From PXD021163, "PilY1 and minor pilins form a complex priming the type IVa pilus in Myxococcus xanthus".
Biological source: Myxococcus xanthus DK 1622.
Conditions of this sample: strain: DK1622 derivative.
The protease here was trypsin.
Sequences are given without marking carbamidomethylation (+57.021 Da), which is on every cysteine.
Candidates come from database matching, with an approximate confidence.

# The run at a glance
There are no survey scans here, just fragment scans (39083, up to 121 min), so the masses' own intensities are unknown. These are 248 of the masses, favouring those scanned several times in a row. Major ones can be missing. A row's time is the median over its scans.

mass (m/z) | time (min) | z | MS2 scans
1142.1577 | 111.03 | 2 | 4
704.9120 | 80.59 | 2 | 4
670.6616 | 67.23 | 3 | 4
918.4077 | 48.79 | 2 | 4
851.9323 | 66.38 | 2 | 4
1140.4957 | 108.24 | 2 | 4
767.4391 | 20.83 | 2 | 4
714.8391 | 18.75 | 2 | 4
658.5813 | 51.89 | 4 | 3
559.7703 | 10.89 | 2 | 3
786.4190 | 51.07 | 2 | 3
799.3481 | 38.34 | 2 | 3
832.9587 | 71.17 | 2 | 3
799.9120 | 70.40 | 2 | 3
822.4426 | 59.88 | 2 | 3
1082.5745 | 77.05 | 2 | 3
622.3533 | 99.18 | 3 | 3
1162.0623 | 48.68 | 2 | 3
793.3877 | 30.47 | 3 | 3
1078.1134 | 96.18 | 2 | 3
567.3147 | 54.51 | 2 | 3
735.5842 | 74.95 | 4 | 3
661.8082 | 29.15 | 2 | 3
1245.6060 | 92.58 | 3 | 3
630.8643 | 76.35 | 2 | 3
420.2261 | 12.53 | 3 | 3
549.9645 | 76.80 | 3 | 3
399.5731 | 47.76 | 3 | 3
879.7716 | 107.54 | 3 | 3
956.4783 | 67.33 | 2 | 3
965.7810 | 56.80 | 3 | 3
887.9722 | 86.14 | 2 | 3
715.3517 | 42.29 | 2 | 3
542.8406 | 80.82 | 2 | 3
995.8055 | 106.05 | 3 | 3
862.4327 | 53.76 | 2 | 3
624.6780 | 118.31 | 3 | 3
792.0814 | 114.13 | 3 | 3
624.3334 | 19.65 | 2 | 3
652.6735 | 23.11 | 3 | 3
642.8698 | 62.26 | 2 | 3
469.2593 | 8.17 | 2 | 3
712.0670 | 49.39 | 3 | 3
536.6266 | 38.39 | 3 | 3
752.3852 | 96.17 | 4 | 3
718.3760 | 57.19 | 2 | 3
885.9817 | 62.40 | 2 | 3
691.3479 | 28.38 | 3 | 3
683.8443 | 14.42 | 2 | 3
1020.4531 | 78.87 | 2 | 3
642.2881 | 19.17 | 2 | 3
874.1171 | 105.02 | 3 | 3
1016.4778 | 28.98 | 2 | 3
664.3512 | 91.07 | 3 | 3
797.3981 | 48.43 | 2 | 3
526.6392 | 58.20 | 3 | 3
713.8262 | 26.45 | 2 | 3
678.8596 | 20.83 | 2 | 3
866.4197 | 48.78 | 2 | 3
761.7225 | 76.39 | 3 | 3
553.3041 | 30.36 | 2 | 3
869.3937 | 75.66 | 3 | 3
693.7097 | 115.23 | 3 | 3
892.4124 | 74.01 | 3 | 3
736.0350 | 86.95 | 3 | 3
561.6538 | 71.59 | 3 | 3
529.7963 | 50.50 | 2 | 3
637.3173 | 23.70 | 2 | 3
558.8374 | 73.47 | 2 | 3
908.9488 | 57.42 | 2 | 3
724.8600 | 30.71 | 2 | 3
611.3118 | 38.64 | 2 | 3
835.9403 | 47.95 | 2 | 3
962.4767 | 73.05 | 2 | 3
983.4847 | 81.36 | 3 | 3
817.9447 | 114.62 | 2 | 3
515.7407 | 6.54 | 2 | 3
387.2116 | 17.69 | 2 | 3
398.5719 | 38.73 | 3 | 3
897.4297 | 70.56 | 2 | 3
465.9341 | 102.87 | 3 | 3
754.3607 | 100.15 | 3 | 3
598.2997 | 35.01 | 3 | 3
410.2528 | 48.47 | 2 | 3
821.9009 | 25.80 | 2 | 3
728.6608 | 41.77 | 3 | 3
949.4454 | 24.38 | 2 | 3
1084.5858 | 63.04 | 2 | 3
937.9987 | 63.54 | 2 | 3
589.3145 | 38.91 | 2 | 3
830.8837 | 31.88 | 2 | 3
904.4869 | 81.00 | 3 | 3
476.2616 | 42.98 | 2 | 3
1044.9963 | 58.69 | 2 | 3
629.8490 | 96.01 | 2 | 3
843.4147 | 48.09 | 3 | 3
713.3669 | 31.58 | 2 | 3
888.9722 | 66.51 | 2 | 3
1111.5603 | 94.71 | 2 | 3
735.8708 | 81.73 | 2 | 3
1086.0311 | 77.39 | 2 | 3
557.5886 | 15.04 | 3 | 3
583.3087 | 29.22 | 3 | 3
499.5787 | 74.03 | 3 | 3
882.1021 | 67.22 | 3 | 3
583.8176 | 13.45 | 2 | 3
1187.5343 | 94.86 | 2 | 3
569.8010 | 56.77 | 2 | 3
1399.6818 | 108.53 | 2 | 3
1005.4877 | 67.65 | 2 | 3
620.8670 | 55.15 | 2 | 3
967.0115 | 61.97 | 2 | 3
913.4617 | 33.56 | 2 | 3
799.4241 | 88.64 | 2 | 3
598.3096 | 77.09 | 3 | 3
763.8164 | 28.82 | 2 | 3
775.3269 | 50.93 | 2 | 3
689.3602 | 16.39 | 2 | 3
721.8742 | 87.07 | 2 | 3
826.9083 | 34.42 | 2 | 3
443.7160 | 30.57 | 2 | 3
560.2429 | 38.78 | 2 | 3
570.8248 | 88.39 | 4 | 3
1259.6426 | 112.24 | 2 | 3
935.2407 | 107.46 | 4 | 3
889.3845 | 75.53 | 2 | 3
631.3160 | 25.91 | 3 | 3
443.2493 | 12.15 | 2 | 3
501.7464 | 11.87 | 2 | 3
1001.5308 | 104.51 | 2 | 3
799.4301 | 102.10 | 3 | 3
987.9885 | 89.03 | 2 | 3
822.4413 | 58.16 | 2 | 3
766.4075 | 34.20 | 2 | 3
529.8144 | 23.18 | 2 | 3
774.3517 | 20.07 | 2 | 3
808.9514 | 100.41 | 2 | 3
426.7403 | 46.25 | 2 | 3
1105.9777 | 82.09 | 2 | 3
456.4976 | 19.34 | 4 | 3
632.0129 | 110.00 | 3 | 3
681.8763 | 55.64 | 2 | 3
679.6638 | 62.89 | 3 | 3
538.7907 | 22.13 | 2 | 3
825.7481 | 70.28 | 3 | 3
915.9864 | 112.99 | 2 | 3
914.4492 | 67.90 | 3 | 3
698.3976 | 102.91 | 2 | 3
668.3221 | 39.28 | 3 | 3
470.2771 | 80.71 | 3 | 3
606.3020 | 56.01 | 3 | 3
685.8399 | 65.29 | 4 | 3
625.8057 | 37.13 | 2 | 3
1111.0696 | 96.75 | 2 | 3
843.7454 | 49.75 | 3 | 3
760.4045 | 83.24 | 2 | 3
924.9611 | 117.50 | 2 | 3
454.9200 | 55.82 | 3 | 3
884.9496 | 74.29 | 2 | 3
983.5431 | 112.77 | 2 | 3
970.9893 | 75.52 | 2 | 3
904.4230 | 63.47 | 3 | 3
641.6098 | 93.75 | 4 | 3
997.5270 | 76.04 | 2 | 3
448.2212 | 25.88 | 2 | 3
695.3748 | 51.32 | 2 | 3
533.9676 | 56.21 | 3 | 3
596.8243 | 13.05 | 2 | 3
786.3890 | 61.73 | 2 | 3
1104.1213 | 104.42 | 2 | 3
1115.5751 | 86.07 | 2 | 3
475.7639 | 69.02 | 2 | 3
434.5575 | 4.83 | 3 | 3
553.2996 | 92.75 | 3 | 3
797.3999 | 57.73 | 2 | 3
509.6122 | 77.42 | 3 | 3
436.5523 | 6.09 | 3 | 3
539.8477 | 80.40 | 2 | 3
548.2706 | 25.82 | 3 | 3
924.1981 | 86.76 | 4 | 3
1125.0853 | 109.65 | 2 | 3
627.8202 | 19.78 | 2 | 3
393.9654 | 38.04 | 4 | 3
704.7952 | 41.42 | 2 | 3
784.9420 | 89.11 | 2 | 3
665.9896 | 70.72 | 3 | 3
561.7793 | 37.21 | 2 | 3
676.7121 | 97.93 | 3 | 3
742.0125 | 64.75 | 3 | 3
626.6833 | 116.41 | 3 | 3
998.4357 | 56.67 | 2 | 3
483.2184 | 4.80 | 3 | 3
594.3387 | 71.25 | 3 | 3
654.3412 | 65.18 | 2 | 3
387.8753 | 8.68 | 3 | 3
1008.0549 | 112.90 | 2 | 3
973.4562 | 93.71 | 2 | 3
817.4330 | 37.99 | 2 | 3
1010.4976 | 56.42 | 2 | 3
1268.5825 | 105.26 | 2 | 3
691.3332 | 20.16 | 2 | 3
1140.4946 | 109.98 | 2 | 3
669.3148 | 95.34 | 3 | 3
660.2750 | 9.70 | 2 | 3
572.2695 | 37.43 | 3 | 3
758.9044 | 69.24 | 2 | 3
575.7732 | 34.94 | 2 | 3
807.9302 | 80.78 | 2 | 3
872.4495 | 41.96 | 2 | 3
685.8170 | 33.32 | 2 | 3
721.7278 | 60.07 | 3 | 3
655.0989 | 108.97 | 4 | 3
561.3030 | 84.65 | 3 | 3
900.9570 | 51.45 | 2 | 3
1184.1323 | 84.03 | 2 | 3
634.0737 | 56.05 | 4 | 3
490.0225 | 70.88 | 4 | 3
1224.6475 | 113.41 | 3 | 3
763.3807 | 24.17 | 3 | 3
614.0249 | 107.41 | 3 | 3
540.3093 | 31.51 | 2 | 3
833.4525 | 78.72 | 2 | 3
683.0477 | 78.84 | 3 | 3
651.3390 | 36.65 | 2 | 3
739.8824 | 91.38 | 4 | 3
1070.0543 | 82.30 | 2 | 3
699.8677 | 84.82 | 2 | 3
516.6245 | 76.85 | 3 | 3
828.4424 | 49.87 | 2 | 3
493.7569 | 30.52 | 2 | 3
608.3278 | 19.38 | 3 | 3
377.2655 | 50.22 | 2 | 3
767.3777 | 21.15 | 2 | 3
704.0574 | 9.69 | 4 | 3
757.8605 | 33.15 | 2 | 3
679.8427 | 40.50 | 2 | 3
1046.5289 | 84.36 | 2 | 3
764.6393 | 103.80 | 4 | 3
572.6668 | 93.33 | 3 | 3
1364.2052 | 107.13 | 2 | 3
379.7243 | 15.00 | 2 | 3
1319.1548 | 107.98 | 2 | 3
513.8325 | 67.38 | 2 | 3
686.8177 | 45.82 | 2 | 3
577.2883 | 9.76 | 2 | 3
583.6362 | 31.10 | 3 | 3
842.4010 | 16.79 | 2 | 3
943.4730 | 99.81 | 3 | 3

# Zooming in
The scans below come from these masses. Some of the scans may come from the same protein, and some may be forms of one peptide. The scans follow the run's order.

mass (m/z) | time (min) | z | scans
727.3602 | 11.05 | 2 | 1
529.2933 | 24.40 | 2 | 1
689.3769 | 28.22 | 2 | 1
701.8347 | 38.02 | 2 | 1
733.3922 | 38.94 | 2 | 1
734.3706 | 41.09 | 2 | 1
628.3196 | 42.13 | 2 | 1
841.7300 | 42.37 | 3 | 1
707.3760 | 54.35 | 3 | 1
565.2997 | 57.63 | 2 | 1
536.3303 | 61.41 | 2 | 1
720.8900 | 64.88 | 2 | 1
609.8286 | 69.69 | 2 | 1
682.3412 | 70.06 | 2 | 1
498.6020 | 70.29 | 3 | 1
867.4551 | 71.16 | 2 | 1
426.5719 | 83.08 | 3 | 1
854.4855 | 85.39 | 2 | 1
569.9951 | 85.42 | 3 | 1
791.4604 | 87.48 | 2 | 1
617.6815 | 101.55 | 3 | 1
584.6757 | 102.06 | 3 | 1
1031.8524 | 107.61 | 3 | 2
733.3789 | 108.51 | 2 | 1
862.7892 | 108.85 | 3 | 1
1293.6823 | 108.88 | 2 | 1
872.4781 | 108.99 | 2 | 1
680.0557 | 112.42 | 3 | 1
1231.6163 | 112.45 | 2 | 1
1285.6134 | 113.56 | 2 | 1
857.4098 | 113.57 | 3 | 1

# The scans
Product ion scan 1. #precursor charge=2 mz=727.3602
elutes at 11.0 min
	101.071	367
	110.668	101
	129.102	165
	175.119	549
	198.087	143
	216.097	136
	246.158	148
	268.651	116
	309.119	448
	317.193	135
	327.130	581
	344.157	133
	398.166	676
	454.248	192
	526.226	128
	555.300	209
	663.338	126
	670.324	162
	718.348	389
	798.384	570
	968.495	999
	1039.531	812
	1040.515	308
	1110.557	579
Peak identities:
m/z 101.071: a1
m/z 175.119: y1
m/z 198.087: b2-H2O
m/z 216.097: b2
m/z 246.158: y2
m/z 317.193: y3
m/z 327.130: b3-NH3
m/z 344.157: b3
m/z 398.166: b4-NH3
m/z 454.248: y4
m/z 526.226: b6-NH3
m/z 555.300: y5
m/z 663.338: y13 2+
m/z 670.324: y6
m/z 718.348: precursor-H2O 2+
m/z 798.384: y7
m/z 968.495: y9
m/z 1039.531: y10
m/z 1110.557: y11
Peptide matches:
  QSQAAGLQDTHAAR (99%)
Source protein: Uncharacterized protein (MXAN_5626, Q1D0Q8)

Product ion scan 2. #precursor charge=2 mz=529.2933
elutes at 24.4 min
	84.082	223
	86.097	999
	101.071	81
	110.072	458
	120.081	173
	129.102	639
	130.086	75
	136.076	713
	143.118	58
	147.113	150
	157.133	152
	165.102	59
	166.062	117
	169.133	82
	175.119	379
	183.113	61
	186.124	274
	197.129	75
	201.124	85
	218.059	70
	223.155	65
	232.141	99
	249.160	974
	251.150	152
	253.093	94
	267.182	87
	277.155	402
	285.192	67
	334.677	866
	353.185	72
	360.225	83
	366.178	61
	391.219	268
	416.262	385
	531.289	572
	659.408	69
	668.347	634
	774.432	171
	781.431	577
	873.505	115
Peak identities:
m/z 86.097: Imm-L/I
m/z 110.072: Imm-H
m/z 136.076: Imm-Y
m/z 175.119: y1
m/z 223.155: internal IH-CO
m/z 249.160: a2
m/z 251.150: internal IH
m/z 253.093: internal HD
m/z 277.155: b2
m/z 334.677: y6 2+
m/z 366.178: internal IHD
m/z 391.219: y7 2+
m/z 416.262: y4
m/z 531.289: y5
m/z 668.347: y6
m/z 781.431: y7
Peptide matches:
  YIIHDAVAR (99%)
Source protein: Stress response protein (MXAN_5827, Q1D059)
Likely co-fragmented peptide: GKVDVTVNVK (2+, m/z 529.81): y1 147.113, b2 186.124, b3 285.192, y3 360.225, y6 659.408, y7 774.432, y8 873.505

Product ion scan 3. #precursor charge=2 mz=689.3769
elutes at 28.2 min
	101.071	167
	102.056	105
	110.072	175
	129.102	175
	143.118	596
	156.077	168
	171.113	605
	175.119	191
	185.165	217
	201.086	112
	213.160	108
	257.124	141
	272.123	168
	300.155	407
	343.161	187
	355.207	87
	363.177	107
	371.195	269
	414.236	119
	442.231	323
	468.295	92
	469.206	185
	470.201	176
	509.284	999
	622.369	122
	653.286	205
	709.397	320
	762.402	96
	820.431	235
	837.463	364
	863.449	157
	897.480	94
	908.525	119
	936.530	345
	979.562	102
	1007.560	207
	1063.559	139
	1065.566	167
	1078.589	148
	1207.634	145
Peak identities:
m/z 101.071: Imm-Q
m/z 102.056: Imm-E
m/z 110.072: Imm-H
m/z 129.102: y1-H2O
m/z 143.118: a2
m/z 171.113: b2
m/z 201.086: internal EA
m/z 272.123: internal EAA
m/z 300.155: b3
m/z 355.207: y3
m/z 363.177: internal PGHA
m/z 371.195: b4
m/z 414.236: a5
m/z 442.231: b5
m/z 509.284: y5
m/z 622.369: y6
m/z 709.397: y7
m/z 820.431: y8-NH3
m/z 837.463: y8
m/z 936.530: y9
m/z 1007.560: y10
m/z 1078.589: y11
m/z 1207.634: y12
Peptide matches:
  AVEAAVQSLPGHAK (99%)
Source protein: Tetratricopeptide repeat protein (MXAN_4469, Q1D3Y3)

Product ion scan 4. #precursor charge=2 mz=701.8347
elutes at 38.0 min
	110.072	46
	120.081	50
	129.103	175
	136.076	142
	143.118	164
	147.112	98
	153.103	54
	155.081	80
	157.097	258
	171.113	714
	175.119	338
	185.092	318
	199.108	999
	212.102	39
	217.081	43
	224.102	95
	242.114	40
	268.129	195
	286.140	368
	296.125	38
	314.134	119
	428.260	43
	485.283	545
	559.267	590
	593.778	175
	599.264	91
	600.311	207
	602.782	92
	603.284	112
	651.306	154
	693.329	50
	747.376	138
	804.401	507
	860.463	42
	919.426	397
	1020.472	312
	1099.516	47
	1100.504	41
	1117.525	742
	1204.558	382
Peak identities:
m/z 120.081: Imm-F
m/z 155.081: internal GP
m/z 157.097: internal PS-CO
m/z 171.113: a2
m/z 175.119: y1
m/z 185.092: internal PS
m/z 199.108: b2
m/z 212.102: internal GGP
m/z 217.081: internal TD
m/z 268.129: b3-H2O
m/z 286.140: b3
m/z 296.125: internal PTD-H2O
m/z 314.134: internal PTD
m/z 428.260: y4
m/z 485.283: y5
m/z 559.267: y11 2+
m/z 593.778: y12-H2O 2+
m/z 599.264: b6
m/z 600.311: y6
m/z 602.782: y12 2+
m/z 603.284: y12 2+ M+1
m/z 651.306: y13 2+
m/z 747.376: y7
m/z 804.401: y8
m/z 919.426: y9
m/z 1020.472: y10
m/z 1099.516: y11-H2O
m/z 1100.504: y11-NH3
m/z 1117.525: y11
m/z 1204.558: y12
Peptide matches:
  TPSPTDGFDGGPVR (99%)
Source protein: Uncharacterized protein (MXAN_5626, Q1D0Q8)

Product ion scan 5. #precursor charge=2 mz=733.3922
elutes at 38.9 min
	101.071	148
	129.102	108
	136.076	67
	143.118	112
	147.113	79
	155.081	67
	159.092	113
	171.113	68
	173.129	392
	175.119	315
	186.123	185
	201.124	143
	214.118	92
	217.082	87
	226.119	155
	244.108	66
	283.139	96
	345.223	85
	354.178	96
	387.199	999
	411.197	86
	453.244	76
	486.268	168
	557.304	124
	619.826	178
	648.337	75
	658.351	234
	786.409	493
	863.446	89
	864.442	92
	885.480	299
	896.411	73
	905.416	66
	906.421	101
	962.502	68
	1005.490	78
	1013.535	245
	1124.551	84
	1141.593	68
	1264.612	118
Peak identities:
m/z 101.071: Imm-Q
m/z 143.118: a2
m/z 155.081: internal GP
m/z 171.113: b2
m/z 175.119: y1
m/z 226.119: internal PQ
m/z 283.139: internal GPQ
m/z 354.178: internal PQQ
m/z 387.199: y3
m/z 411.197: internal GPQQ
m/z 453.244: b5
m/z 486.268: y4
m/z 557.304: y5
m/z 619.826: y11 2+
m/z 648.337: y12 2+
m/z 658.351: y6
m/z 786.409: y7
m/z 885.480: y8
m/z 962.502: b10-H2O
m/z 1013.535: y9
m/z 1141.593: y10
Peptide matches:
  GLGPQQVQTAVPDR (99%)
Source protein: Uncharacterized protein (MXAN_5626, Q1D0Q8)

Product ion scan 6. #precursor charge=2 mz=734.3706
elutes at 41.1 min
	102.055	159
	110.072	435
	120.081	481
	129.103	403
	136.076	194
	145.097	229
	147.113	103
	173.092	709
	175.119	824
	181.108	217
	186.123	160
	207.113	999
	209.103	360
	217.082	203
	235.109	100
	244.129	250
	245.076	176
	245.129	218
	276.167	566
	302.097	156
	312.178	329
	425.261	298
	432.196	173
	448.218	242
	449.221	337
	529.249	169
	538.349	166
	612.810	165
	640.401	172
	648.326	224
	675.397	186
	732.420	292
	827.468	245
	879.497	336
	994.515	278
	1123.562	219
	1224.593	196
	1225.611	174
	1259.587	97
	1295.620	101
Peak identities:
m/z 102.055: Imm-E
m/z 110.072: Imm-H
m/z 120.081: Imm-F
m/z 145.097: a2
m/z 173.092: b2
m/z 175.119: y1
m/z 217.082: internal ED-CO
m/z 244.129: b3
m/z 245.076: internal ED
m/z 312.178: y2
m/z 425.261: y3
m/z 538.349: y4
m/z 612.810: y10 2+
m/z 648.326: y11 2+
m/z 675.397: y5
m/z 732.420: y6
m/z 879.497: y7
m/z 994.515: y8
m/z 1123.562: y9
m/z 1224.593: y10
Peptide matches:
  TAATEDFGHILHR (99%)
Source protein: Oxygen-dependent FAD-linked oxidoreductase (MXAN_6144, Q1CZ98)

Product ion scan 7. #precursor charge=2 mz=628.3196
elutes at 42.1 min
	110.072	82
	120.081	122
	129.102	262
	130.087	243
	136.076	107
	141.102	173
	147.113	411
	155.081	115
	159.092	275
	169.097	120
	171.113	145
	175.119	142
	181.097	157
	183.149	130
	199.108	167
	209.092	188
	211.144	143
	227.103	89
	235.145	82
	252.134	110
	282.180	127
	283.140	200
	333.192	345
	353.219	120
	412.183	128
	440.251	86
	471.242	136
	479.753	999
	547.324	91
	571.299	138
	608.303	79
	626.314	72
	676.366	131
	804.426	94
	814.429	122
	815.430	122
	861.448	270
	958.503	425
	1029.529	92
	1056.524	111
Peak identities:
m/z 129.102: y1-H2O
m/z 130.087: y1-NH3
m/z 141.102: internal PA-CO
m/z 147.113: y1
m/z 155.081: internal PG
m/z 159.092: Imm-W
m/z 169.097: internal PA
m/z 199.108: a2
m/z 209.092: b2-H2O
m/z 227.103: b2
m/z 283.140: internal PGQ
m/z 333.192: y2
m/z 412.183: internal PGQE
m/z 471.242: y8-NH3 2+
m/z 479.753: y8 2+
m/z 547.324: y4
m/z 626.314: internal PGQETL
m/z 676.366: y5
m/z 804.426: y6
m/z 861.448: y7
m/z 958.503: y8
m/z 1029.529: y9
Peptide matches:
  EPAPGQETLWK (99%)
Source protein: Beta-lactamase (MXAN_1911, Q1DB18)

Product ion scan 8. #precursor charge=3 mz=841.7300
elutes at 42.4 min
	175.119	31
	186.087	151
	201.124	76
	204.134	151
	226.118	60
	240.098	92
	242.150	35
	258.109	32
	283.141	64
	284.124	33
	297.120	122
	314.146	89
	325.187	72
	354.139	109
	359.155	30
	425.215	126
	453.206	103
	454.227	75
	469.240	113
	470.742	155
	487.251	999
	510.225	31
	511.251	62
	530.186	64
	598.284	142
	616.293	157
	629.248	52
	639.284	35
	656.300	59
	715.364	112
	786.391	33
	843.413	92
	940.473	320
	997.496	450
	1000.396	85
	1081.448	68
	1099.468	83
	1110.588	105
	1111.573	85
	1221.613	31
Peak identities:
m/z 186.087: internal QG
m/z 204.134: y2
m/z 226.118: internal PGA
m/z 240.098: b2-H2O
m/z 242.150: internal QL
m/z 258.109: b2
m/z 283.141: internal GPGA
m/z 284.124: internal EPG
m/z 297.120: b3-H2O
m/z 314.146: internal GQQ
m/z 325.187: internal LGPG
m/z 354.139: b4-H2O
m/z 453.206: b5-H2O
m/z 454.227: internal PGAVE
m/z 469.240: y5-H2O
m/z 470.742: y10 2+
m/z 487.251: y5
m/z 510.225: b6-H2O
m/z 598.284: y6-H2O
m/z 616.293: y6
m/z 656.300: b7
m/z 715.364: y7
m/z 843.413: y9
m/z 940.473: y10
m/z 997.496: y11
m/z 1000.396: b11
m/z 1081.448: b12-H2O
m/z 1099.468: b12
m/z 1110.588: y12
m/z 1221.613: y13-NH3
Peptide matches:
  EQGGVGQGDGDVGQQLGPGAVEPGEGK with an M+1 precursor (98%)
Source protein: Stress response protein (MXAN_5827, Q1D059)

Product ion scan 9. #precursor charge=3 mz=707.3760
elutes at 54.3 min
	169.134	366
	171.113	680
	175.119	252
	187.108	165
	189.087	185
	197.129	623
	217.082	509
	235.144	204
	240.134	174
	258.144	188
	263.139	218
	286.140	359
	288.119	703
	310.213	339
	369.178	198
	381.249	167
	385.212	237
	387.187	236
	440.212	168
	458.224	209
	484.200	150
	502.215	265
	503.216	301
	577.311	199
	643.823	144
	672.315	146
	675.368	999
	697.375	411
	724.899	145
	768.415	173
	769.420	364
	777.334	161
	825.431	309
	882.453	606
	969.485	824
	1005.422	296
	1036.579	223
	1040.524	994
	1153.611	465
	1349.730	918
Peak identities:
m/z 169.134: internal VP-CO
m/z 171.113: b2
m/z 175.119: y1
m/z 187.108: internal VS
m/z 189.087: internal SE-CO
m/z 197.129: internal VP
m/z 217.082: internal SE
m/z 240.134: b3-H2O
m/z 258.144: b3
m/z 286.140: internal AVD
m/z 288.119: internal SEA
m/z 310.213: internal PVI
m/z 369.178: b4-H2O
m/z 381.249: internal PVIA
m/z 387.187: b4
m/z 440.212: b5-H2O
m/z 458.224: b5
m/z 577.311: y13 2+
m/z 672.315: b7
m/z 675.368: y15 2+
m/z 697.375: y7
m/z 724.899: y16 2+
m/z 768.415: y8
m/z 825.431: y9
m/z 882.453: y10
m/z 969.485: y11
m/z 1040.524: y12
m/z 1153.611: y13
m/z 1349.730: y15
Peptide matches:
  AVSEAVDVPVIASGGAGSAAHVR (99%)
Source protein: Imidazole glycerol phosphate synthase subunit HisF (hisF, Q1D4M4)

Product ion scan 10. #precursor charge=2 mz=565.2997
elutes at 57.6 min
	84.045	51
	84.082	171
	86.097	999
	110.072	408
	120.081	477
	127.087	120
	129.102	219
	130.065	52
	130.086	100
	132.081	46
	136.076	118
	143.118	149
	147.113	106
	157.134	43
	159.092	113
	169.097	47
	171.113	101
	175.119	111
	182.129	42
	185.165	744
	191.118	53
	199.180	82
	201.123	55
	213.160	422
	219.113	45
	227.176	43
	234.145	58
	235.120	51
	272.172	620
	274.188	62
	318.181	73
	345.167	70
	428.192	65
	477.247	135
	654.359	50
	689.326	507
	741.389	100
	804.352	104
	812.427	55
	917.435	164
Peak identities:
m/z 86.097: Imm-L/I
m/z 120.081: Imm-F
m/z 143.118: a2
m/z 171.113: b2
m/z 175.119: y1
m/z 272.172: y2
m/z 318.181: b3
m/z 654.359: y6
m/z 741.389: y7
m/z 812.427: y8
Peptide matches:
  GIFASGPLDPR (90%)
Source protein: Uncharacterized protein (MXAN_5626, Q1D0Q8)

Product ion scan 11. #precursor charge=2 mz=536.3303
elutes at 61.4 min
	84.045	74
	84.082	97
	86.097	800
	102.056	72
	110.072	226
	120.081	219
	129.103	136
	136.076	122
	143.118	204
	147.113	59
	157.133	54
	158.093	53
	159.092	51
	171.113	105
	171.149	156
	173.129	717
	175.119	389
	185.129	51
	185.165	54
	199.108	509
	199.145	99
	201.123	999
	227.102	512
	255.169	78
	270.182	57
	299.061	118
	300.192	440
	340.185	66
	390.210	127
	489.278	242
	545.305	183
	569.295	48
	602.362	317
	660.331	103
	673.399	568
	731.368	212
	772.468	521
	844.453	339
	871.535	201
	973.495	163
Peak identities:
m/z 86.097: Imm-L/I
m/z 143.118: internal VA-CO
m/z 157.133: internal AL-CO
m/z 158.093: y1-NH3
m/z 171.113: internal VA
m/z 171.149: internal VV-CO
m/z 173.129: a2
m/z 175.119: y1
m/z 185.129: internal AL
m/z 199.145: internal VV
m/z 201.123: b2
m/z 270.182: internal VVA
m/z 300.192: b3
m/z 390.210: y3
m/z 489.278: y4
m/z 602.362: y5
m/z 673.399: y6
m/z 772.468: y7
m/z 871.535: y8
Peptide matches:
  SLVVALVTNR (99%)
Source protein: Beta-lactamase (MXAN_1911, Q1DB18)

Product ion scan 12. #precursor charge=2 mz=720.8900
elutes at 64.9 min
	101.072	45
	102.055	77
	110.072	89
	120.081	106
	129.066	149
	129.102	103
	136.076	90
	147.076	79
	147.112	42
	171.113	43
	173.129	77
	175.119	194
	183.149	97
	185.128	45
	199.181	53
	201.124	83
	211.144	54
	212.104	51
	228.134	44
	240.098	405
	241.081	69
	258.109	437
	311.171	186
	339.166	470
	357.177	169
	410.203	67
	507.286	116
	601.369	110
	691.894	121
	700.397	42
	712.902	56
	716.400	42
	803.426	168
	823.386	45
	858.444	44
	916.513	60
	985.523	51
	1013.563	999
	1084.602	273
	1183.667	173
Peak identities:
m/z 101.072: Imm-Q
m/z 102.055: a1
m/z 171.113: internal VA
m/z 173.129: internal LS-CO
m/z 175.119: y1
m/z 183.149: internal PL-CO
m/z 201.124: internal LS
m/z 211.144: internal PL
m/z 228.134: internal QV
m/z 240.098: b2-H2O
m/z 241.081: b2-NH3
m/z 258.109: b2
m/z 339.166: b3-H2O
m/z 357.177: b3
m/z 410.203: b4-H2O
m/z 507.286: y9 2+
m/z 601.369: y5
m/z 716.400: y6
m/z 803.426: y7
m/z 823.386: b8-NH3
m/z 916.513: y8
m/z 1013.563: y9
m/z 1084.602: y10
m/z 1183.667: y11
Peptide matches:
  EQVAPLSDAELLR (99%)
Source protein: Uncharacterized protein (MXAN_5626, Q1D0Q8)

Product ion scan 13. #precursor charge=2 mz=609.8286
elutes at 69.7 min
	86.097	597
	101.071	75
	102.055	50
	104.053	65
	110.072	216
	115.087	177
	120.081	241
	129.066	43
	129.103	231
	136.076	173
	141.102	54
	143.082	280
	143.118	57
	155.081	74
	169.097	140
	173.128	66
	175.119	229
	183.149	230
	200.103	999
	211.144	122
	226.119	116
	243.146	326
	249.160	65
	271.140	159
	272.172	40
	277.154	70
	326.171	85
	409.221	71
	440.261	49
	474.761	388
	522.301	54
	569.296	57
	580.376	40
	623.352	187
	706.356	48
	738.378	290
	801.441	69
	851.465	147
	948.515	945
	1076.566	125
Peak identities:
m/z 86.097: Imm-L/I
m/z 101.071: internal AG-CO
m/z 115.087: a2
m/z 120.081: Imm-F
m/z 129.066: internal AG
m/z 141.102: internal AP-CO
m/z 143.082: b2
m/z 169.097: internal AP
m/z 175.119: y1
m/z 183.149: internal PL-CO
m/z 200.103: b3
m/z 211.144: internal PL
m/z 226.119: internal GAP
m/z 243.146: a4
m/z 271.140: b4
m/z 326.171: internal PLD
m/z 409.221: y3
m/z 474.761: y8 2+
m/z 522.301: y4
m/z 623.352: y5
m/z 738.378: y6
m/z 851.465: y7
m/z 948.515: y8
m/z 1076.566: y10
Peptide matches:
  AAGAPLDTLFSR (99%)
Source protein: Beta-lactamase (MXAN_1911, Q1DB18)

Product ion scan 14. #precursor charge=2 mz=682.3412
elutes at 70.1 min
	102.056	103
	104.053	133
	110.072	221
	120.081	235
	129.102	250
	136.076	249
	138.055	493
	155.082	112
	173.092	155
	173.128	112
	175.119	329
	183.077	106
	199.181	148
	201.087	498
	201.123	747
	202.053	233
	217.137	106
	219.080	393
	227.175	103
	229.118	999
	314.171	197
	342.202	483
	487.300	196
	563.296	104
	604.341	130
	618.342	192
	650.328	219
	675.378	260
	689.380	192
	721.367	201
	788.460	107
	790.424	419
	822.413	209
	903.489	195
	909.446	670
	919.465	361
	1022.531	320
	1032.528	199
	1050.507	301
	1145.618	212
Peak identities:
m/z 102.056: a1
m/z 104.053: Imm-M
m/z 173.092: a2
m/z 175.119: y1
m/z 183.077: b2-H2O
m/z 201.087: b2
m/z 314.171: b3
m/z 487.300: y5
m/z 618.342: y6
m/z 689.380: y7
m/z 790.424: y8
m/z 919.465: y9
m/z 1050.507: y10
Peptide matches:
  EALMETAMGLAAR (50%)
  EALMETAMGIAAR (50%)
Source protein: Enoyl-CoA hydratase/isomerase family protein (MXAN_5549, Q1D0Y5)

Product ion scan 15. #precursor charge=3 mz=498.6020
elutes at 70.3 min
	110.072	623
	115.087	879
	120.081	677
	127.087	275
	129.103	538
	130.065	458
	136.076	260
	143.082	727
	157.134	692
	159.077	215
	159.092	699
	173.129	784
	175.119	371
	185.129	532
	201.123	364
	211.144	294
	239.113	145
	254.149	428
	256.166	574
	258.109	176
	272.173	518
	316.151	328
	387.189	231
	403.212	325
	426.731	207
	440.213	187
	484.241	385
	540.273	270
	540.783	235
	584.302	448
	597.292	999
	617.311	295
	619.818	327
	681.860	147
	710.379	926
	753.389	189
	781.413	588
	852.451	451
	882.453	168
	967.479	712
Peak identities:
m/z 110.072: Imm-H
m/z 115.087: a2
m/z 143.082: b2
m/z 157.134: internal AL-CO
m/z 159.077: internal AS
m/z 173.129: internal SL-CO
m/z 175.119: y1
m/z 185.129: internal AL
m/z 201.123: internal SL
m/z 256.166: b3
m/z 258.109: internal DAA
m/z 272.173: y2
m/z 316.151: internal SLD
m/z 387.189: internal ASLD
m/z 403.212: y3
m/z 426.731: y8 2+
m/z 484.241: y9 2+
m/z 540.273: y4
m/z 540.783: y10 2+
m/z 584.302: y11 2+
m/z 597.292: y5
m/z 619.818: y12 2+
m/z 710.379: y6
m/z 781.413: y7
m/z 852.451: y8
m/z 967.479: y9
Peptide matches:
  AALASLDAALGHMPR (99%)
Source protein: Tetratricopeptide repeat protein (MXAN_4469, Q1D3Y3)

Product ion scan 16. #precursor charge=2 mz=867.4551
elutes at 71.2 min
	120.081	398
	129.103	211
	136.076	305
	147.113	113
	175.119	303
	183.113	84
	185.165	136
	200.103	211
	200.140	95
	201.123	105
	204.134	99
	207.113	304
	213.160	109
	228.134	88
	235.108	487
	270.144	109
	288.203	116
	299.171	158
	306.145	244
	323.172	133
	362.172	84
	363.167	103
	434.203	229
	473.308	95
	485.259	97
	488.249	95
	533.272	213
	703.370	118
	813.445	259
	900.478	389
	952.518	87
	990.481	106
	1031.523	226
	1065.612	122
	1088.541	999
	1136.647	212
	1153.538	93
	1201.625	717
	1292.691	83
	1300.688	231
Peak identities:
m/z 136.076: Imm-Y
m/z 175.119: y1
m/z 185.165: internal VI-CO
m/z 200.103: internal AQ
m/z 200.140: internal QV-CO
m/z 207.113: a2
m/z 213.160: internal VI
m/z 228.134: internal QV
m/z 235.108: b2
m/z 288.203: y2
m/z 299.171: internal AQV
m/z 306.145: b3
m/z 363.167: internal YAQ
m/z 434.203: b4
m/z 533.272: b5
m/z 703.370: b7
m/z 813.445: y7
m/z 900.478: y8
m/z 1031.523: y9
m/z 1088.541: y10
m/z 1201.625: y11
m/z 1300.688: y12
Peptide matches:
  AYAQVIGMSPEEAVLR (90%)
Source protein: Conserved domain protein (MXAN_3085, Q1D7T5)

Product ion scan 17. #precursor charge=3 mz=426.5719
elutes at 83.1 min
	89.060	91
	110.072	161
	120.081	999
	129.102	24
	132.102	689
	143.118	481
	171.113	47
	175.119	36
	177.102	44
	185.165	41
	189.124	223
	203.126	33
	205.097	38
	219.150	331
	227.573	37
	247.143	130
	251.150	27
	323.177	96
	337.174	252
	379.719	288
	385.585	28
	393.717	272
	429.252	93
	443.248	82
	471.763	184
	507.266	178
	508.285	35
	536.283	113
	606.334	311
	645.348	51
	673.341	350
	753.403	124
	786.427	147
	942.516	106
Peak identities:
m/z 110.072: Imm-H
m/z 120.081: Imm-F
m/z 132.102: y1
m/z 143.118: a2
m/z 171.113: b2
m/z 177.102: internal GF-CO
m/z 189.124: y2
m/z 205.097: internal GF
m/z 251.150: internal HL
m/z 337.174: b6 2+
m/z 393.717: b7 2+
m/z 443.248: b8 2+
m/z 471.763: b9 2+
m/z 508.285: a5
m/z 536.283: b5
m/z 645.348: a6
m/z 673.341: b6
m/z 786.427: b7
m/z 942.516: b9
Peptide matches:
  GLDHLHLVGFGL (99%)
Source protein: Uncharacterized protein (MXAN_4181, Q1D4R7)

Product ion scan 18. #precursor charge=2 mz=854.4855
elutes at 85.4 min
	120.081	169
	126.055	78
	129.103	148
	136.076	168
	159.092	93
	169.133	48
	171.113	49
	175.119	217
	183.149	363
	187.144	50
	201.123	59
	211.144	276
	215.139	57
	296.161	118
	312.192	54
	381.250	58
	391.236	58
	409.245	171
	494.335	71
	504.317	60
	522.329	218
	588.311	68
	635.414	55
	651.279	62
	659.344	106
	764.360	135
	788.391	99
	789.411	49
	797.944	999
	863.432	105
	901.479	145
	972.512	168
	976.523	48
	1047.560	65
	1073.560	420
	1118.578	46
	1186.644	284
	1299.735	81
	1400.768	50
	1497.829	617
Peak identities:
m/z 175.119: y1
m/z 183.149: a2
m/z 187.144: internal TL-CO
m/z 211.144: b2
m/z 215.139: internal TL
m/z 296.161: internal PPT
m/z 312.192: internal PTL
m/z 381.250: a4
m/z 391.236: b4-H2O
m/z 409.245: b4
m/z 494.335: a5
m/z 504.317: b5-H2O
m/z 522.329: b5
m/z 588.311: y5
m/z 635.414: b6
m/z 659.344: y6
m/z 788.391: y7
m/z 797.944: y15 2+
m/z 901.479: y8
m/z 972.512: y9
m/z 1073.560: y10
m/z 1186.644: y11
m/z 1299.735: y12
m/z 1400.768: y13
m/z 1497.829: y14
Peptide matches:
  IPPTLITALEAGQVER (99%)
Source protein: Conserved domain protein (MXAN_3085, Q1D7T5)

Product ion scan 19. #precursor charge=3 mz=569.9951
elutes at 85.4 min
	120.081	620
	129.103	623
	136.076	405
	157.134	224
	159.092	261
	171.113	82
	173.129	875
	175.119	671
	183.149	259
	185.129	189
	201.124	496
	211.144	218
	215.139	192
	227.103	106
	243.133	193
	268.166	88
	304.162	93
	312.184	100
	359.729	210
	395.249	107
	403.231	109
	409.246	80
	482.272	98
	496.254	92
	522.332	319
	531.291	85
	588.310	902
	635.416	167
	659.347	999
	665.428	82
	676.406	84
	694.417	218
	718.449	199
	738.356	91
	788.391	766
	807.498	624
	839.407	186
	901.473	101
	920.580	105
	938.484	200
The same neutral mass as scan 18, in a different charge state and at about the same time. The peaks in common include scan 18's b4, b5, b6, y1, y5, y6, y7 and y8.
Peak identities:
m/z 157.134: internal AL-CO
m/z 175.119: y1
m/z 183.149: a2
m/z 185.129: internal AL
m/z 211.144: b2
m/z 215.139: internal TL
m/z 243.133: internal LE
m/z 304.162: y2
m/z 403.231: y3
m/z 409.246: b4
m/z 522.332: b5
m/z 531.291: y4
m/z 588.310: y5
m/z 635.416: b6
m/z 659.347: y6
m/z 718.449: b7-H2O
m/z 788.391: y7
m/z 807.498: b8
m/z 901.473: y8
m/z 920.580: b9
Peptide matches:
  IPPTLITALEAGQVER (99%)
Source protein: Conserved domain protein (MXAN_3085, Q1D7T5)

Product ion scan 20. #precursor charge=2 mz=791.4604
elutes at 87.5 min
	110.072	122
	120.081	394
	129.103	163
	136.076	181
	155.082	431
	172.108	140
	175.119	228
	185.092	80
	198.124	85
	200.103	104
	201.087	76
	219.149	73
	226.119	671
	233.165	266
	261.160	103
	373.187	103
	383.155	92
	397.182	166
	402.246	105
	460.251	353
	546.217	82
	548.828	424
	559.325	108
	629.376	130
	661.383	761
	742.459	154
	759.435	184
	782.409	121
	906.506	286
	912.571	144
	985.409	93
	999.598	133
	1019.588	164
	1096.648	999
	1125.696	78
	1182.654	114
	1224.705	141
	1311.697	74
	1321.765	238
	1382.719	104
Peak identities:
m/z 120.081: Imm-F
m/z 155.082: internal PG
m/z 175.119: y1
m/z 185.092: internal PS
m/z 226.119: internal PGA
m/z 233.165: a2
m/z 261.160: b2
m/z 402.246: y4
m/z 548.828: y11 2+
m/z 629.376: y6
m/z 661.383: y14 2+
m/z 742.459: y7
m/z 912.571: y9
m/z 999.598: y10
m/z 1096.648: y11
m/z 1224.705: y13
m/z 1321.765: y14
Peptide matches:
  FLPGAPSGLLQVGGLR (99%)
Source protein: Uncharacterized protein (MXAN_4181, Q1D4R7)

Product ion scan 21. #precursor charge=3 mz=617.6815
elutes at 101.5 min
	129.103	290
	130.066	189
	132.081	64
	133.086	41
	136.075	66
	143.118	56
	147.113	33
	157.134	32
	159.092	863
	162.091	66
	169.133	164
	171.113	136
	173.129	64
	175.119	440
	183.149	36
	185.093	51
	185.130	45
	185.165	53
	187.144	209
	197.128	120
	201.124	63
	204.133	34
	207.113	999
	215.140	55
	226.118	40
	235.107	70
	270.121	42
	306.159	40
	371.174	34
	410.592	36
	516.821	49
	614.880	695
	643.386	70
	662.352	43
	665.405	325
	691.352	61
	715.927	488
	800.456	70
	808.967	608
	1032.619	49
Peak identities:
m/z 157.134: internal LA-CO
m/z 159.092: Imm-W
m/z 169.133: internal PV-CO
m/z 173.129: internal VT-CO
m/z 175.119: y1
m/z 185.130: internal LA
m/z 197.128: internal PV
m/z 201.124: internal VT
m/z 207.113: a2
m/z 235.107: b2
m/z 516.821: y9 2+
m/z 614.880: y11 2+
m/z 665.405: y12 2+
m/z 715.927: y13 2+
m/z 800.456: y14-NH3 2+
m/z 808.967: y14 2+
m/z 1032.619: y9
Peptide matches:
  SFWTTPVTFGVLALRR (90%)
Source protein: Uncharacterized protein (MXAN_4181, Q1D4R7)

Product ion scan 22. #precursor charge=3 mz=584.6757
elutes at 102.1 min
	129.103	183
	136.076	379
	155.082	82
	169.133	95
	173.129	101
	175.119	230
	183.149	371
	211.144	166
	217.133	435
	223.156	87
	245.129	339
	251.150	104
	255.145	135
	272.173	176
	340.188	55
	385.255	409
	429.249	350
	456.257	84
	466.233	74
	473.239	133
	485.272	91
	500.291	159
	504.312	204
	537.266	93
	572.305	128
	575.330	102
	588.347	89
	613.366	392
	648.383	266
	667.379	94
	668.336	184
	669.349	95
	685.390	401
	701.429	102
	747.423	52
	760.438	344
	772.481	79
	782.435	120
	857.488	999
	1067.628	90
Peak identities:
m/z 175.119: y1
m/z 183.149: internal IP-CO
m/z 211.144: internal IP
m/z 217.133: internal PF-CO
m/z 245.129: internal PF
m/z 255.145: y2-NH3
m/z 272.173: y2
m/z 385.255: y3
m/z 429.249: y7 2+
m/z 473.239: internal PFID
m/z 485.272: b5
m/z 500.291: y4
m/z 572.305: b6
m/z 613.366: y5
m/z 667.379: b7-H2O
m/z 685.390: b7
m/z 760.438: y6
m/z 782.435: b8
m/z 857.488: y7
m/z 1067.628: y9
Peptide matches:
  GKDAISIPIPFIDIPR (99%)
Source protein: Stress response protein (MXAN_5827, Q1D059)

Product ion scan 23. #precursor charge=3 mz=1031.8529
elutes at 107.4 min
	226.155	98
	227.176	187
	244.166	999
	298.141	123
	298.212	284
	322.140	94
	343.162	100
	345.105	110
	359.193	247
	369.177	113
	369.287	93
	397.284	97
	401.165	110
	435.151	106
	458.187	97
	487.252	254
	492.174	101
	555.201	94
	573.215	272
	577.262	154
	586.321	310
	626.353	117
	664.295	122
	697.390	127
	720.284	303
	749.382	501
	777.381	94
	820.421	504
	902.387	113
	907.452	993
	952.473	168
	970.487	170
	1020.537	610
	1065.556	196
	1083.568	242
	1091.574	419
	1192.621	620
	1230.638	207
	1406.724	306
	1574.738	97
Peak identities: no assignments
Peptide matches: no confident match

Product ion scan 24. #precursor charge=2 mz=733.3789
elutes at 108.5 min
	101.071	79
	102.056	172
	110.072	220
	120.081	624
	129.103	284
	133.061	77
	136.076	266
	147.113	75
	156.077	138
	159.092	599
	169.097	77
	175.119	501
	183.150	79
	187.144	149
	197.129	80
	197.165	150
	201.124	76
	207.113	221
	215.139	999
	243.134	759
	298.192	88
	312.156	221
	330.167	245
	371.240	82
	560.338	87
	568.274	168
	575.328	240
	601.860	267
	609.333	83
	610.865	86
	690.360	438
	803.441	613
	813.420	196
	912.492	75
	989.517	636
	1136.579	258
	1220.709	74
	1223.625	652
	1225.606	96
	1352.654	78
Peak identities:
m/z 102.056: Imm-E
m/z 120.081: Imm-F
m/z 159.092: Imm-W
m/z 175.119: y1
m/z 215.139: a2
m/z 243.134: b2
m/z 312.156: b3-H2O
m/z 330.167: b3
m/z 575.328: y4
m/z 690.360: y5
m/z 803.441: y6
m/z 989.517: y7
m/z 1136.579: y8
m/z 1223.625: y9
m/z 1352.654: y10
Peptide matches:
  IESFWLDTWLR (99%)
Source protein: Stress response protein (MXAN_5827, Q1D059)

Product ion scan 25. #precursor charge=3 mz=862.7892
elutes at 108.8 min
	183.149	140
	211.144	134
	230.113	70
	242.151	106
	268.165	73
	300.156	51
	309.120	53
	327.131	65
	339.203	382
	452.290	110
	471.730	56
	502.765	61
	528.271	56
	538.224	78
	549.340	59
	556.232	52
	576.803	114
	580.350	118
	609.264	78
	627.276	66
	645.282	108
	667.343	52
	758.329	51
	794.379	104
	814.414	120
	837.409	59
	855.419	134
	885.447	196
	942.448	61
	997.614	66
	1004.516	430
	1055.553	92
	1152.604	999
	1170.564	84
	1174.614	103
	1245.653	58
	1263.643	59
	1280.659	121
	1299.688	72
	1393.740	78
Peak identities:
m/z 183.149: internal PL-CO
m/z 211.144: internal PL
m/z 230.113: internal QT
m/z 242.151: internal LQ
m/z 268.165: internal PGI
m/z 327.131: b3-H2O
m/z 339.203: internal PLQ
m/z 528.271: y9 2+
m/z 549.340: internal PLPLQ
m/z 556.232: b5-H2O
m/z 576.803: y10 2+
m/z 627.276: b6-H2O
m/z 645.282: b6
m/z 667.343: y5
m/z 814.414: y6
m/z 837.409: b8-H2O
m/z 855.419: b8
m/z 885.447: y7
m/z 1055.553: y9
m/z 1152.604: y10
m/z 1263.643: y11-NH3
m/z 1280.659: y11
m/z 1393.740: y12
Peptide matches:
  ESQQTAPLPLQLQPGIAFSEYLR (90%)
Source protein: Uncharacterized protein (MXAN_4181, Q1D4R7)

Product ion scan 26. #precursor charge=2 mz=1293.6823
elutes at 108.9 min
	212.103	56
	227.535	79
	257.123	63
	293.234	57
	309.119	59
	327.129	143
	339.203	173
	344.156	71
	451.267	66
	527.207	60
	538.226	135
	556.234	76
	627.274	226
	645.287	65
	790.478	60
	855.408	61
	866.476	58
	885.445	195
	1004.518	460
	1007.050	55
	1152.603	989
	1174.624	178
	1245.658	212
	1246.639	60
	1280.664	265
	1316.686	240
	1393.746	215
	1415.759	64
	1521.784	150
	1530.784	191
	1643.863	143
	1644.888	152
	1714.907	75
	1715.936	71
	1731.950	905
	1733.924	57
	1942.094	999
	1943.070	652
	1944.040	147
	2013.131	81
Same neutral mass as scan 25, in a different charge state and at about the same time. Recurring here: that scan's b6, b8, y7, y10, y11 and y12.
Peak identities:
m/z 257.123: internal QQ
m/z 327.129: b3-H2O
m/z 339.203: internal PLQ
m/z 344.156: internal SQQ
m/z 451.267: y3
m/z 556.234: b5-H2O
m/z 627.274: b6-H2O
m/z 645.287: b6
m/z 855.408: b8
m/z 866.476: y15 2+
m/z 885.445: y7
m/z 1007.050: y18 2+
m/z 1152.603: y10
m/z 1280.664: y11
m/z 1393.746: y12
m/z 1521.784: y13
m/z 1714.907: y15-NH3
m/z 1731.950: y15
m/z 1942.094: y17
m/z 2013.131: y18
Peptide matches:
  ESQQTAPLPLQLQPGIAFSEYLR (90%)
Source protein: Uncharacterized protein (MXAN_4181, Q1D4R7)

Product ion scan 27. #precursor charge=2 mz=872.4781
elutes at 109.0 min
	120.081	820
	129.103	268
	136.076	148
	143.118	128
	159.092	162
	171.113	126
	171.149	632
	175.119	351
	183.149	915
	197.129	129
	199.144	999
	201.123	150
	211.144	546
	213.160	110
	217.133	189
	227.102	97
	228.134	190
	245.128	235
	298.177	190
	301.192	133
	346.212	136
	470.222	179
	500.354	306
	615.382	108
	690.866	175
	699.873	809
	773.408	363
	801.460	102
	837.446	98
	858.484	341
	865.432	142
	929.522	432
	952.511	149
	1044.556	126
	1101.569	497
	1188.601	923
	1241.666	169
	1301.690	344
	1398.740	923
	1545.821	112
Peak identities:
m/z 120.081: Imm-F
m/z 159.092: Imm-W
m/z 171.149: a2
m/z 175.119: y1
m/z 183.149: internal PL-CO
m/z 199.144: b2
m/z 201.123: internal LS
m/z 211.144: internal PL
m/z 213.160: internal LV
m/z 217.133: internal FP-CO
m/z 245.128: internal FP
m/z 298.177: internal PLS
m/z 346.212: b3
m/z 470.222: internal PLSGD
m/z 500.354: y4
m/z 615.382: y5
m/z 690.866: y13-H2O 2+
m/z 699.873: y13 2+
m/z 773.408: y14 2+
m/z 801.460: y6
m/z 858.484: y7
m/z 929.522: y8
m/z 1044.556: y9
m/z 1101.569: y10
m/z 1188.601: y11
m/z 1301.690: y12
m/z 1398.740: y13
m/z 1545.821: y14
Peptide matches:
  VVFPLSGDAGWDLVLR (99%)
Source protein: Uncharacterized protein (MXAN_4181, Q1D4R7)

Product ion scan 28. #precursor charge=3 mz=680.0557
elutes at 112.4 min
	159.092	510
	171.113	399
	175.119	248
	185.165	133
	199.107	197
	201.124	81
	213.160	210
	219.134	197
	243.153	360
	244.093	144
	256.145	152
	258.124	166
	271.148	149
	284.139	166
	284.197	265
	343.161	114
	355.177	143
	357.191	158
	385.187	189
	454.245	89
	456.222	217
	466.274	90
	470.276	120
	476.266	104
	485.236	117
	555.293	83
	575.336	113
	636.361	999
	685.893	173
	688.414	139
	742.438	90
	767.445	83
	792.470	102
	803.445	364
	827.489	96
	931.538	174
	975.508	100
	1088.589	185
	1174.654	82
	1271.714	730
Peak identities:
m/z 159.092: Imm-W
m/z 171.113: a2
m/z 175.119: y1
m/z 185.165: internal VL-CO
m/z 199.107: b2
m/z 213.160: internal VL
m/z 256.145: internal PW-CO
m/z 258.124: internal WA
m/z 284.139: internal PW
m/z 284.197: internal AVL
m/z 355.177: internal PWA
m/z 357.191: a3
m/z 385.187: b3
m/z 454.245: internal PWAV
m/z 456.222: b4
m/z 466.274: y8 2+
m/z 470.276: internal WAVL
m/z 476.266: y4
m/z 555.293: b5
m/z 575.336: y5
m/z 636.361: y12 2+
m/z 685.893: y13 2+
m/z 688.414: y6
m/z 742.438: y14 2+
m/z 767.445: b7
m/z 803.445: y7
m/z 827.489: y16 2+
m/z 931.538: y8
m/z 1174.654: y11
m/z 1271.714: y12
Peptide matches:
  TPWAVLVPGSVKDIVAMVR (99%)
Source protein: Oxygen-dependent FAD-linked oxidoreductase (MXAN_6144, Q1CZ98)

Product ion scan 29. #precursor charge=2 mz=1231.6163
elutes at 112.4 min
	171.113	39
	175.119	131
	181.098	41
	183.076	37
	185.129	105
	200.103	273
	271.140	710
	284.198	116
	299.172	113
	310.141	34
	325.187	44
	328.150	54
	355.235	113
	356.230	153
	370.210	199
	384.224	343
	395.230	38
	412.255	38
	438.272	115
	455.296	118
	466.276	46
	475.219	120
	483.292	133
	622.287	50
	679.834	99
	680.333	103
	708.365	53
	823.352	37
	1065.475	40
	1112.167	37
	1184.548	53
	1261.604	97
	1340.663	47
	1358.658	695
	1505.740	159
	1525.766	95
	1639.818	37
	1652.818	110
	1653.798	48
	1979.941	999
Peak identities:
m/z 171.113: internal LG
m/z 175.119: y1
m/z 183.076: b2-NH3
m/z 185.129: internal AL
m/z 200.103: b2
m/z 271.140: b3
m/z 284.198: internal ALV
m/z 310.141: internal PTE-H2O
m/z 328.150: internal PTE
m/z 356.230: a4
m/z 384.224: b4
m/z 412.255: internal QALV
m/z 455.296: a5
m/z 475.219: internal PTEF
m/z 483.292: b5
m/z 622.287: internal PTEFF
m/z 679.834: y12 2+
m/z 680.333: y12 2+ M+1
m/z 823.352: y7
m/z 1065.475: y9
m/z 1261.604: y11
m/z 1358.658: y12
m/z 1505.740: y13
m/z 1979.941: y17
Peptide matches:
  AQALVPTEFFPPVELGEAEFDR (99%)
Source protein: Tetratricopeptide repeat protein (MXAN_4469, Q1D3Y3)

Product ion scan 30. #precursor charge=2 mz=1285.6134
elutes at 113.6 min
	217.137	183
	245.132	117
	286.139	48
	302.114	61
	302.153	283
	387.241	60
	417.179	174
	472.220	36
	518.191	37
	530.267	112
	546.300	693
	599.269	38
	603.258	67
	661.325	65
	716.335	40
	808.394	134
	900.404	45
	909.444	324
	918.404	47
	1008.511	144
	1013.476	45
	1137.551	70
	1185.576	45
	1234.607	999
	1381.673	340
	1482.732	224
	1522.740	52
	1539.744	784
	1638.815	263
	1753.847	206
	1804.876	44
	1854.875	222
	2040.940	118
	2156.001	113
Peak identities:
m/z 217.137: a2
m/z 245.132: b2
m/z 286.139: internal GID
m/z 302.114: internal DW
m/z 302.153: b3
m/z 417.179: internal MGID
m/z 472.220: internal GIDW
m/z 518.191: internal DWTD
m/z 530.267: b5
m/z 546.300: y5
m/z 661.325: y6
m/z 808.394: y7
m/z 909.444: y8
m/z 1008.511: y9
m/z 1013.476: b9-H2O
m/z 1137.551: y10
m/z 1234.607: y11
m/z 1381.673: y12
m/z 1482.732: y13
m/z 1539.744: y14
m/z 1638.815: y15
m/z 1753.847: y16
m/z 1854.875: y17
m/z 2156.001: y19
Peptide matches:
  LMGIDWTDVGTFPEVTFDGSNLR (99%)
Source protein: Pentapeptide repeat domain protein (MXAN_3687, Q1D649)

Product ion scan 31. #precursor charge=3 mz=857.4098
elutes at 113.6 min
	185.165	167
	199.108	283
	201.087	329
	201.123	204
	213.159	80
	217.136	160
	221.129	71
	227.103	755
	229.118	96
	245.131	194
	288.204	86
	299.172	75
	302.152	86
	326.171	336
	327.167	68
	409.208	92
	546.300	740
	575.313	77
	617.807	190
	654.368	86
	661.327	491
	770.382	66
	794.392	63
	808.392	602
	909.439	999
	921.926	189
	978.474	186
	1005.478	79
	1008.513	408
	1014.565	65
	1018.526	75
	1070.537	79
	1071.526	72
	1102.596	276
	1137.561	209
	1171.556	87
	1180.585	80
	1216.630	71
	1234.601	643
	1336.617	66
Same neutral mass as scan 30, in a different charge state and at about the same time. Recurring here: scan 30's b3, y5, y6, y7, y8, y9, y10 and y11.
Peak identities:
m/z 199.108: internal PE-CO
m/z 201.123: internal VT
m/z 217.136: a2
m/z 227.103: internal PE
m/z 229.118: internal ID
m/z 245.131: b2
m/z 288.204: y2
m/z 302.152: b3
m/z 326.171: internal PEV
m/z 546.300: y5
m/z 617.807: y11 2+
m/z 661.327: y6
m/z 770.382: y14 2+
m/z 808.392: y7
m/z 909.439: y8
m/z 1008.513: y9
m/z 1137.561: y10
m/z 1171.556: b11-H2O
m/z 1234.601: y11
m/z 1336.617: b12
Peptide matches:
  LMGIDWTDVGTFPEVTFDGSNLR (99%)
Source protein: Pentapeptide repeat domain protein (MXAN_3687, Q1D649)

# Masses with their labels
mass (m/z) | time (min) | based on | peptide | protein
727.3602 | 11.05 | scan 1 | QSQAAGLQDTHAAR | Uncharacterized protein (Q1D0Q8)
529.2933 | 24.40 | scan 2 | YIIHDAVAR | Stress response protein (Q1D059)
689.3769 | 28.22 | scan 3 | AVEAAVQSLPGHAK | Tetratricopeptide repeat protein (Q1D3Y3)
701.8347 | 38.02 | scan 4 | TPSPTDGFDGGPVR | Uncharacterized protein (Q1D0Q8)
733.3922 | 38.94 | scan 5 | GLGPQQVQTAVPDR | Uncharacterized protein (Q1D0Q8)
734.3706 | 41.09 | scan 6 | TAATEDFGHILHR | Oxygen-dependent FAD-linked oxidoreductase (Q1CZ98)
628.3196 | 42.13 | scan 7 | EPAPGQETLWK | Beta-lactamase (Q1DB18)
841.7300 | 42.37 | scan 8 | EQGGVGQGDGDVGQQLGPGAVEPGEGK with an M+1 precursor | Stress response protein (Q1D059)
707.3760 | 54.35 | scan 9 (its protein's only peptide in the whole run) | AVSEAVDVPVIASGGAGSAAHVR | hisF (rests on one peptide)
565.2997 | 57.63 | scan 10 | GIFASGPLDPR | Uncharacterized protein (Q1D0Q8)
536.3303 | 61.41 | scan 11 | SLVVALVTNR | Beta-lactamase (Q1DB18)
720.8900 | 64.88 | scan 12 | EQVAPLSDAELLR | Uncharacterized protein (Q1D0Q8)
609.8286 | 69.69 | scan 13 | AAGAPLDTLFSR | Beta-lactamase (Q1DB18)
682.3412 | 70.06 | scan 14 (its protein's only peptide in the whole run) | EALMETAMGLAAR (I or L uncertain) | Enoyl-CoA hydratase/isomerase family protein (Q1D0Y5) (rests on one peptide)
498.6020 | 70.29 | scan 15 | AALASLDAALGHMPR | Tetratricopeptide repeat protein (Q1D3Y3)
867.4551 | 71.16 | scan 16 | AYAQVIGMSPEEAVLR | Conserved domain protein (Q1D7T5)
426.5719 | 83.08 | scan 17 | GLDHLHLVGFGL | Uncharacterized protein (Q1D4R7)
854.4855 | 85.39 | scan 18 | IPPTLITALEAGQVER | Conserved domain protein (Q1D7T5)
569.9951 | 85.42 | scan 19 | IPPTLITALEAGQVER | Conserved domain protein (Q1D7T5)
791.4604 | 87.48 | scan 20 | FLPGAPSGLLQVGGLR | Uncharacterized protein (Q1D4R7)
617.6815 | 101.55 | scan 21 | SFWTTPVTFGVLALRR | Uncharacterized protein (Q1D4R7)
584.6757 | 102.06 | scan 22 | GKDAISIPIPFIDIPR | Stress response protein (Q1D059)
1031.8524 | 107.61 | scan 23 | no label | -
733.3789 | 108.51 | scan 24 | IESFWLDTWLR | Stress response protein (Q1D059)
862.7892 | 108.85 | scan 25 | ESQQTAPLPLQLQPGIAFSEYLR | Uncharacterized protein (Q1D4R7)
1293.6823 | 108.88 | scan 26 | ESQQTAPLPLQLQPGIAFSEYLR | Uncharacterized protein (Q1D4R7)
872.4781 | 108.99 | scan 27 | VVFPLSGDAGWDLVLR | Uncharacterized protein (Q1D4R7)
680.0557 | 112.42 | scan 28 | TPWAVLVPGSVKDIVAMVR | Oxygen-dependent FAD-linked oxidoreductase (Q1CZ98)
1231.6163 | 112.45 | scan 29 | AQALVPTEFFPPVELGEAEFDR | Tetratricopeptide repeat protein (Q1D3Y3)
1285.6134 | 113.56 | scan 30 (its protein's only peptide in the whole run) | LMGIDWTDVGTFPEVTFDGSNLR | Pentapeptide repeat domain protein (Q1D649) (rests on one peptide)
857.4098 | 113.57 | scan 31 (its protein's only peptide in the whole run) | LMGIDWTDVGTFPEVTFDGSNLR | Pentapeptide repeat domain protein (Q1D649) (rests on one peptide)

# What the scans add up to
- Scans 1, 4, 5, 10 and 12: 5 peptides of Uncharacterized protein (MXAN_5626, Q1D0Q8). These scans cover residues 91-104, 126-139, 172-196 and 330-342 of its 361 residues.
- Scans 2, 8, 22 and 24: 4 peptides of Stress response protein (MXAN_5827, Q1D059). These scans cover residues 38-53, 60-86, 216-226 and 236-244 of its 369 residues.
- Scans 3, 15 and 29: 3 peptides of Tetratricopeptide repeat protein (MXAN_4469, Q1D3Y3). These scans cover residues 160-174 and 236-271 of its 372 residues.
- Scans 6 and 28: 2 peptides of Oxygen-dependent FAD-linked oxidoreductase (MXAN_6144, Q1CZ98). These scans cover residues 54-85 of its 482 residues.
- Scans 7, 11 and 13: 3 peptides of Beta-lactamase (MXAN_1911, Q1DB18). These scans cover residues 176-187, 221-231 and 348-357 of its 393 residues.
- Scans 16, 18 and 19: 2 peptides of Conserved domain protein (MXAN_3085, Q1D7T5). These scans cover residues 30-45 and 58-73 of its 128 residues.
- Scans 17, 20, 21, 25, 26 and 27: 5 peptides of Uncharacterized protein (MXAN_4181, Q1D4R7). These scans cover residues 489-504, 884-899, 987-1002, 1012-1034 and 1127-1138 of its 1138 residues.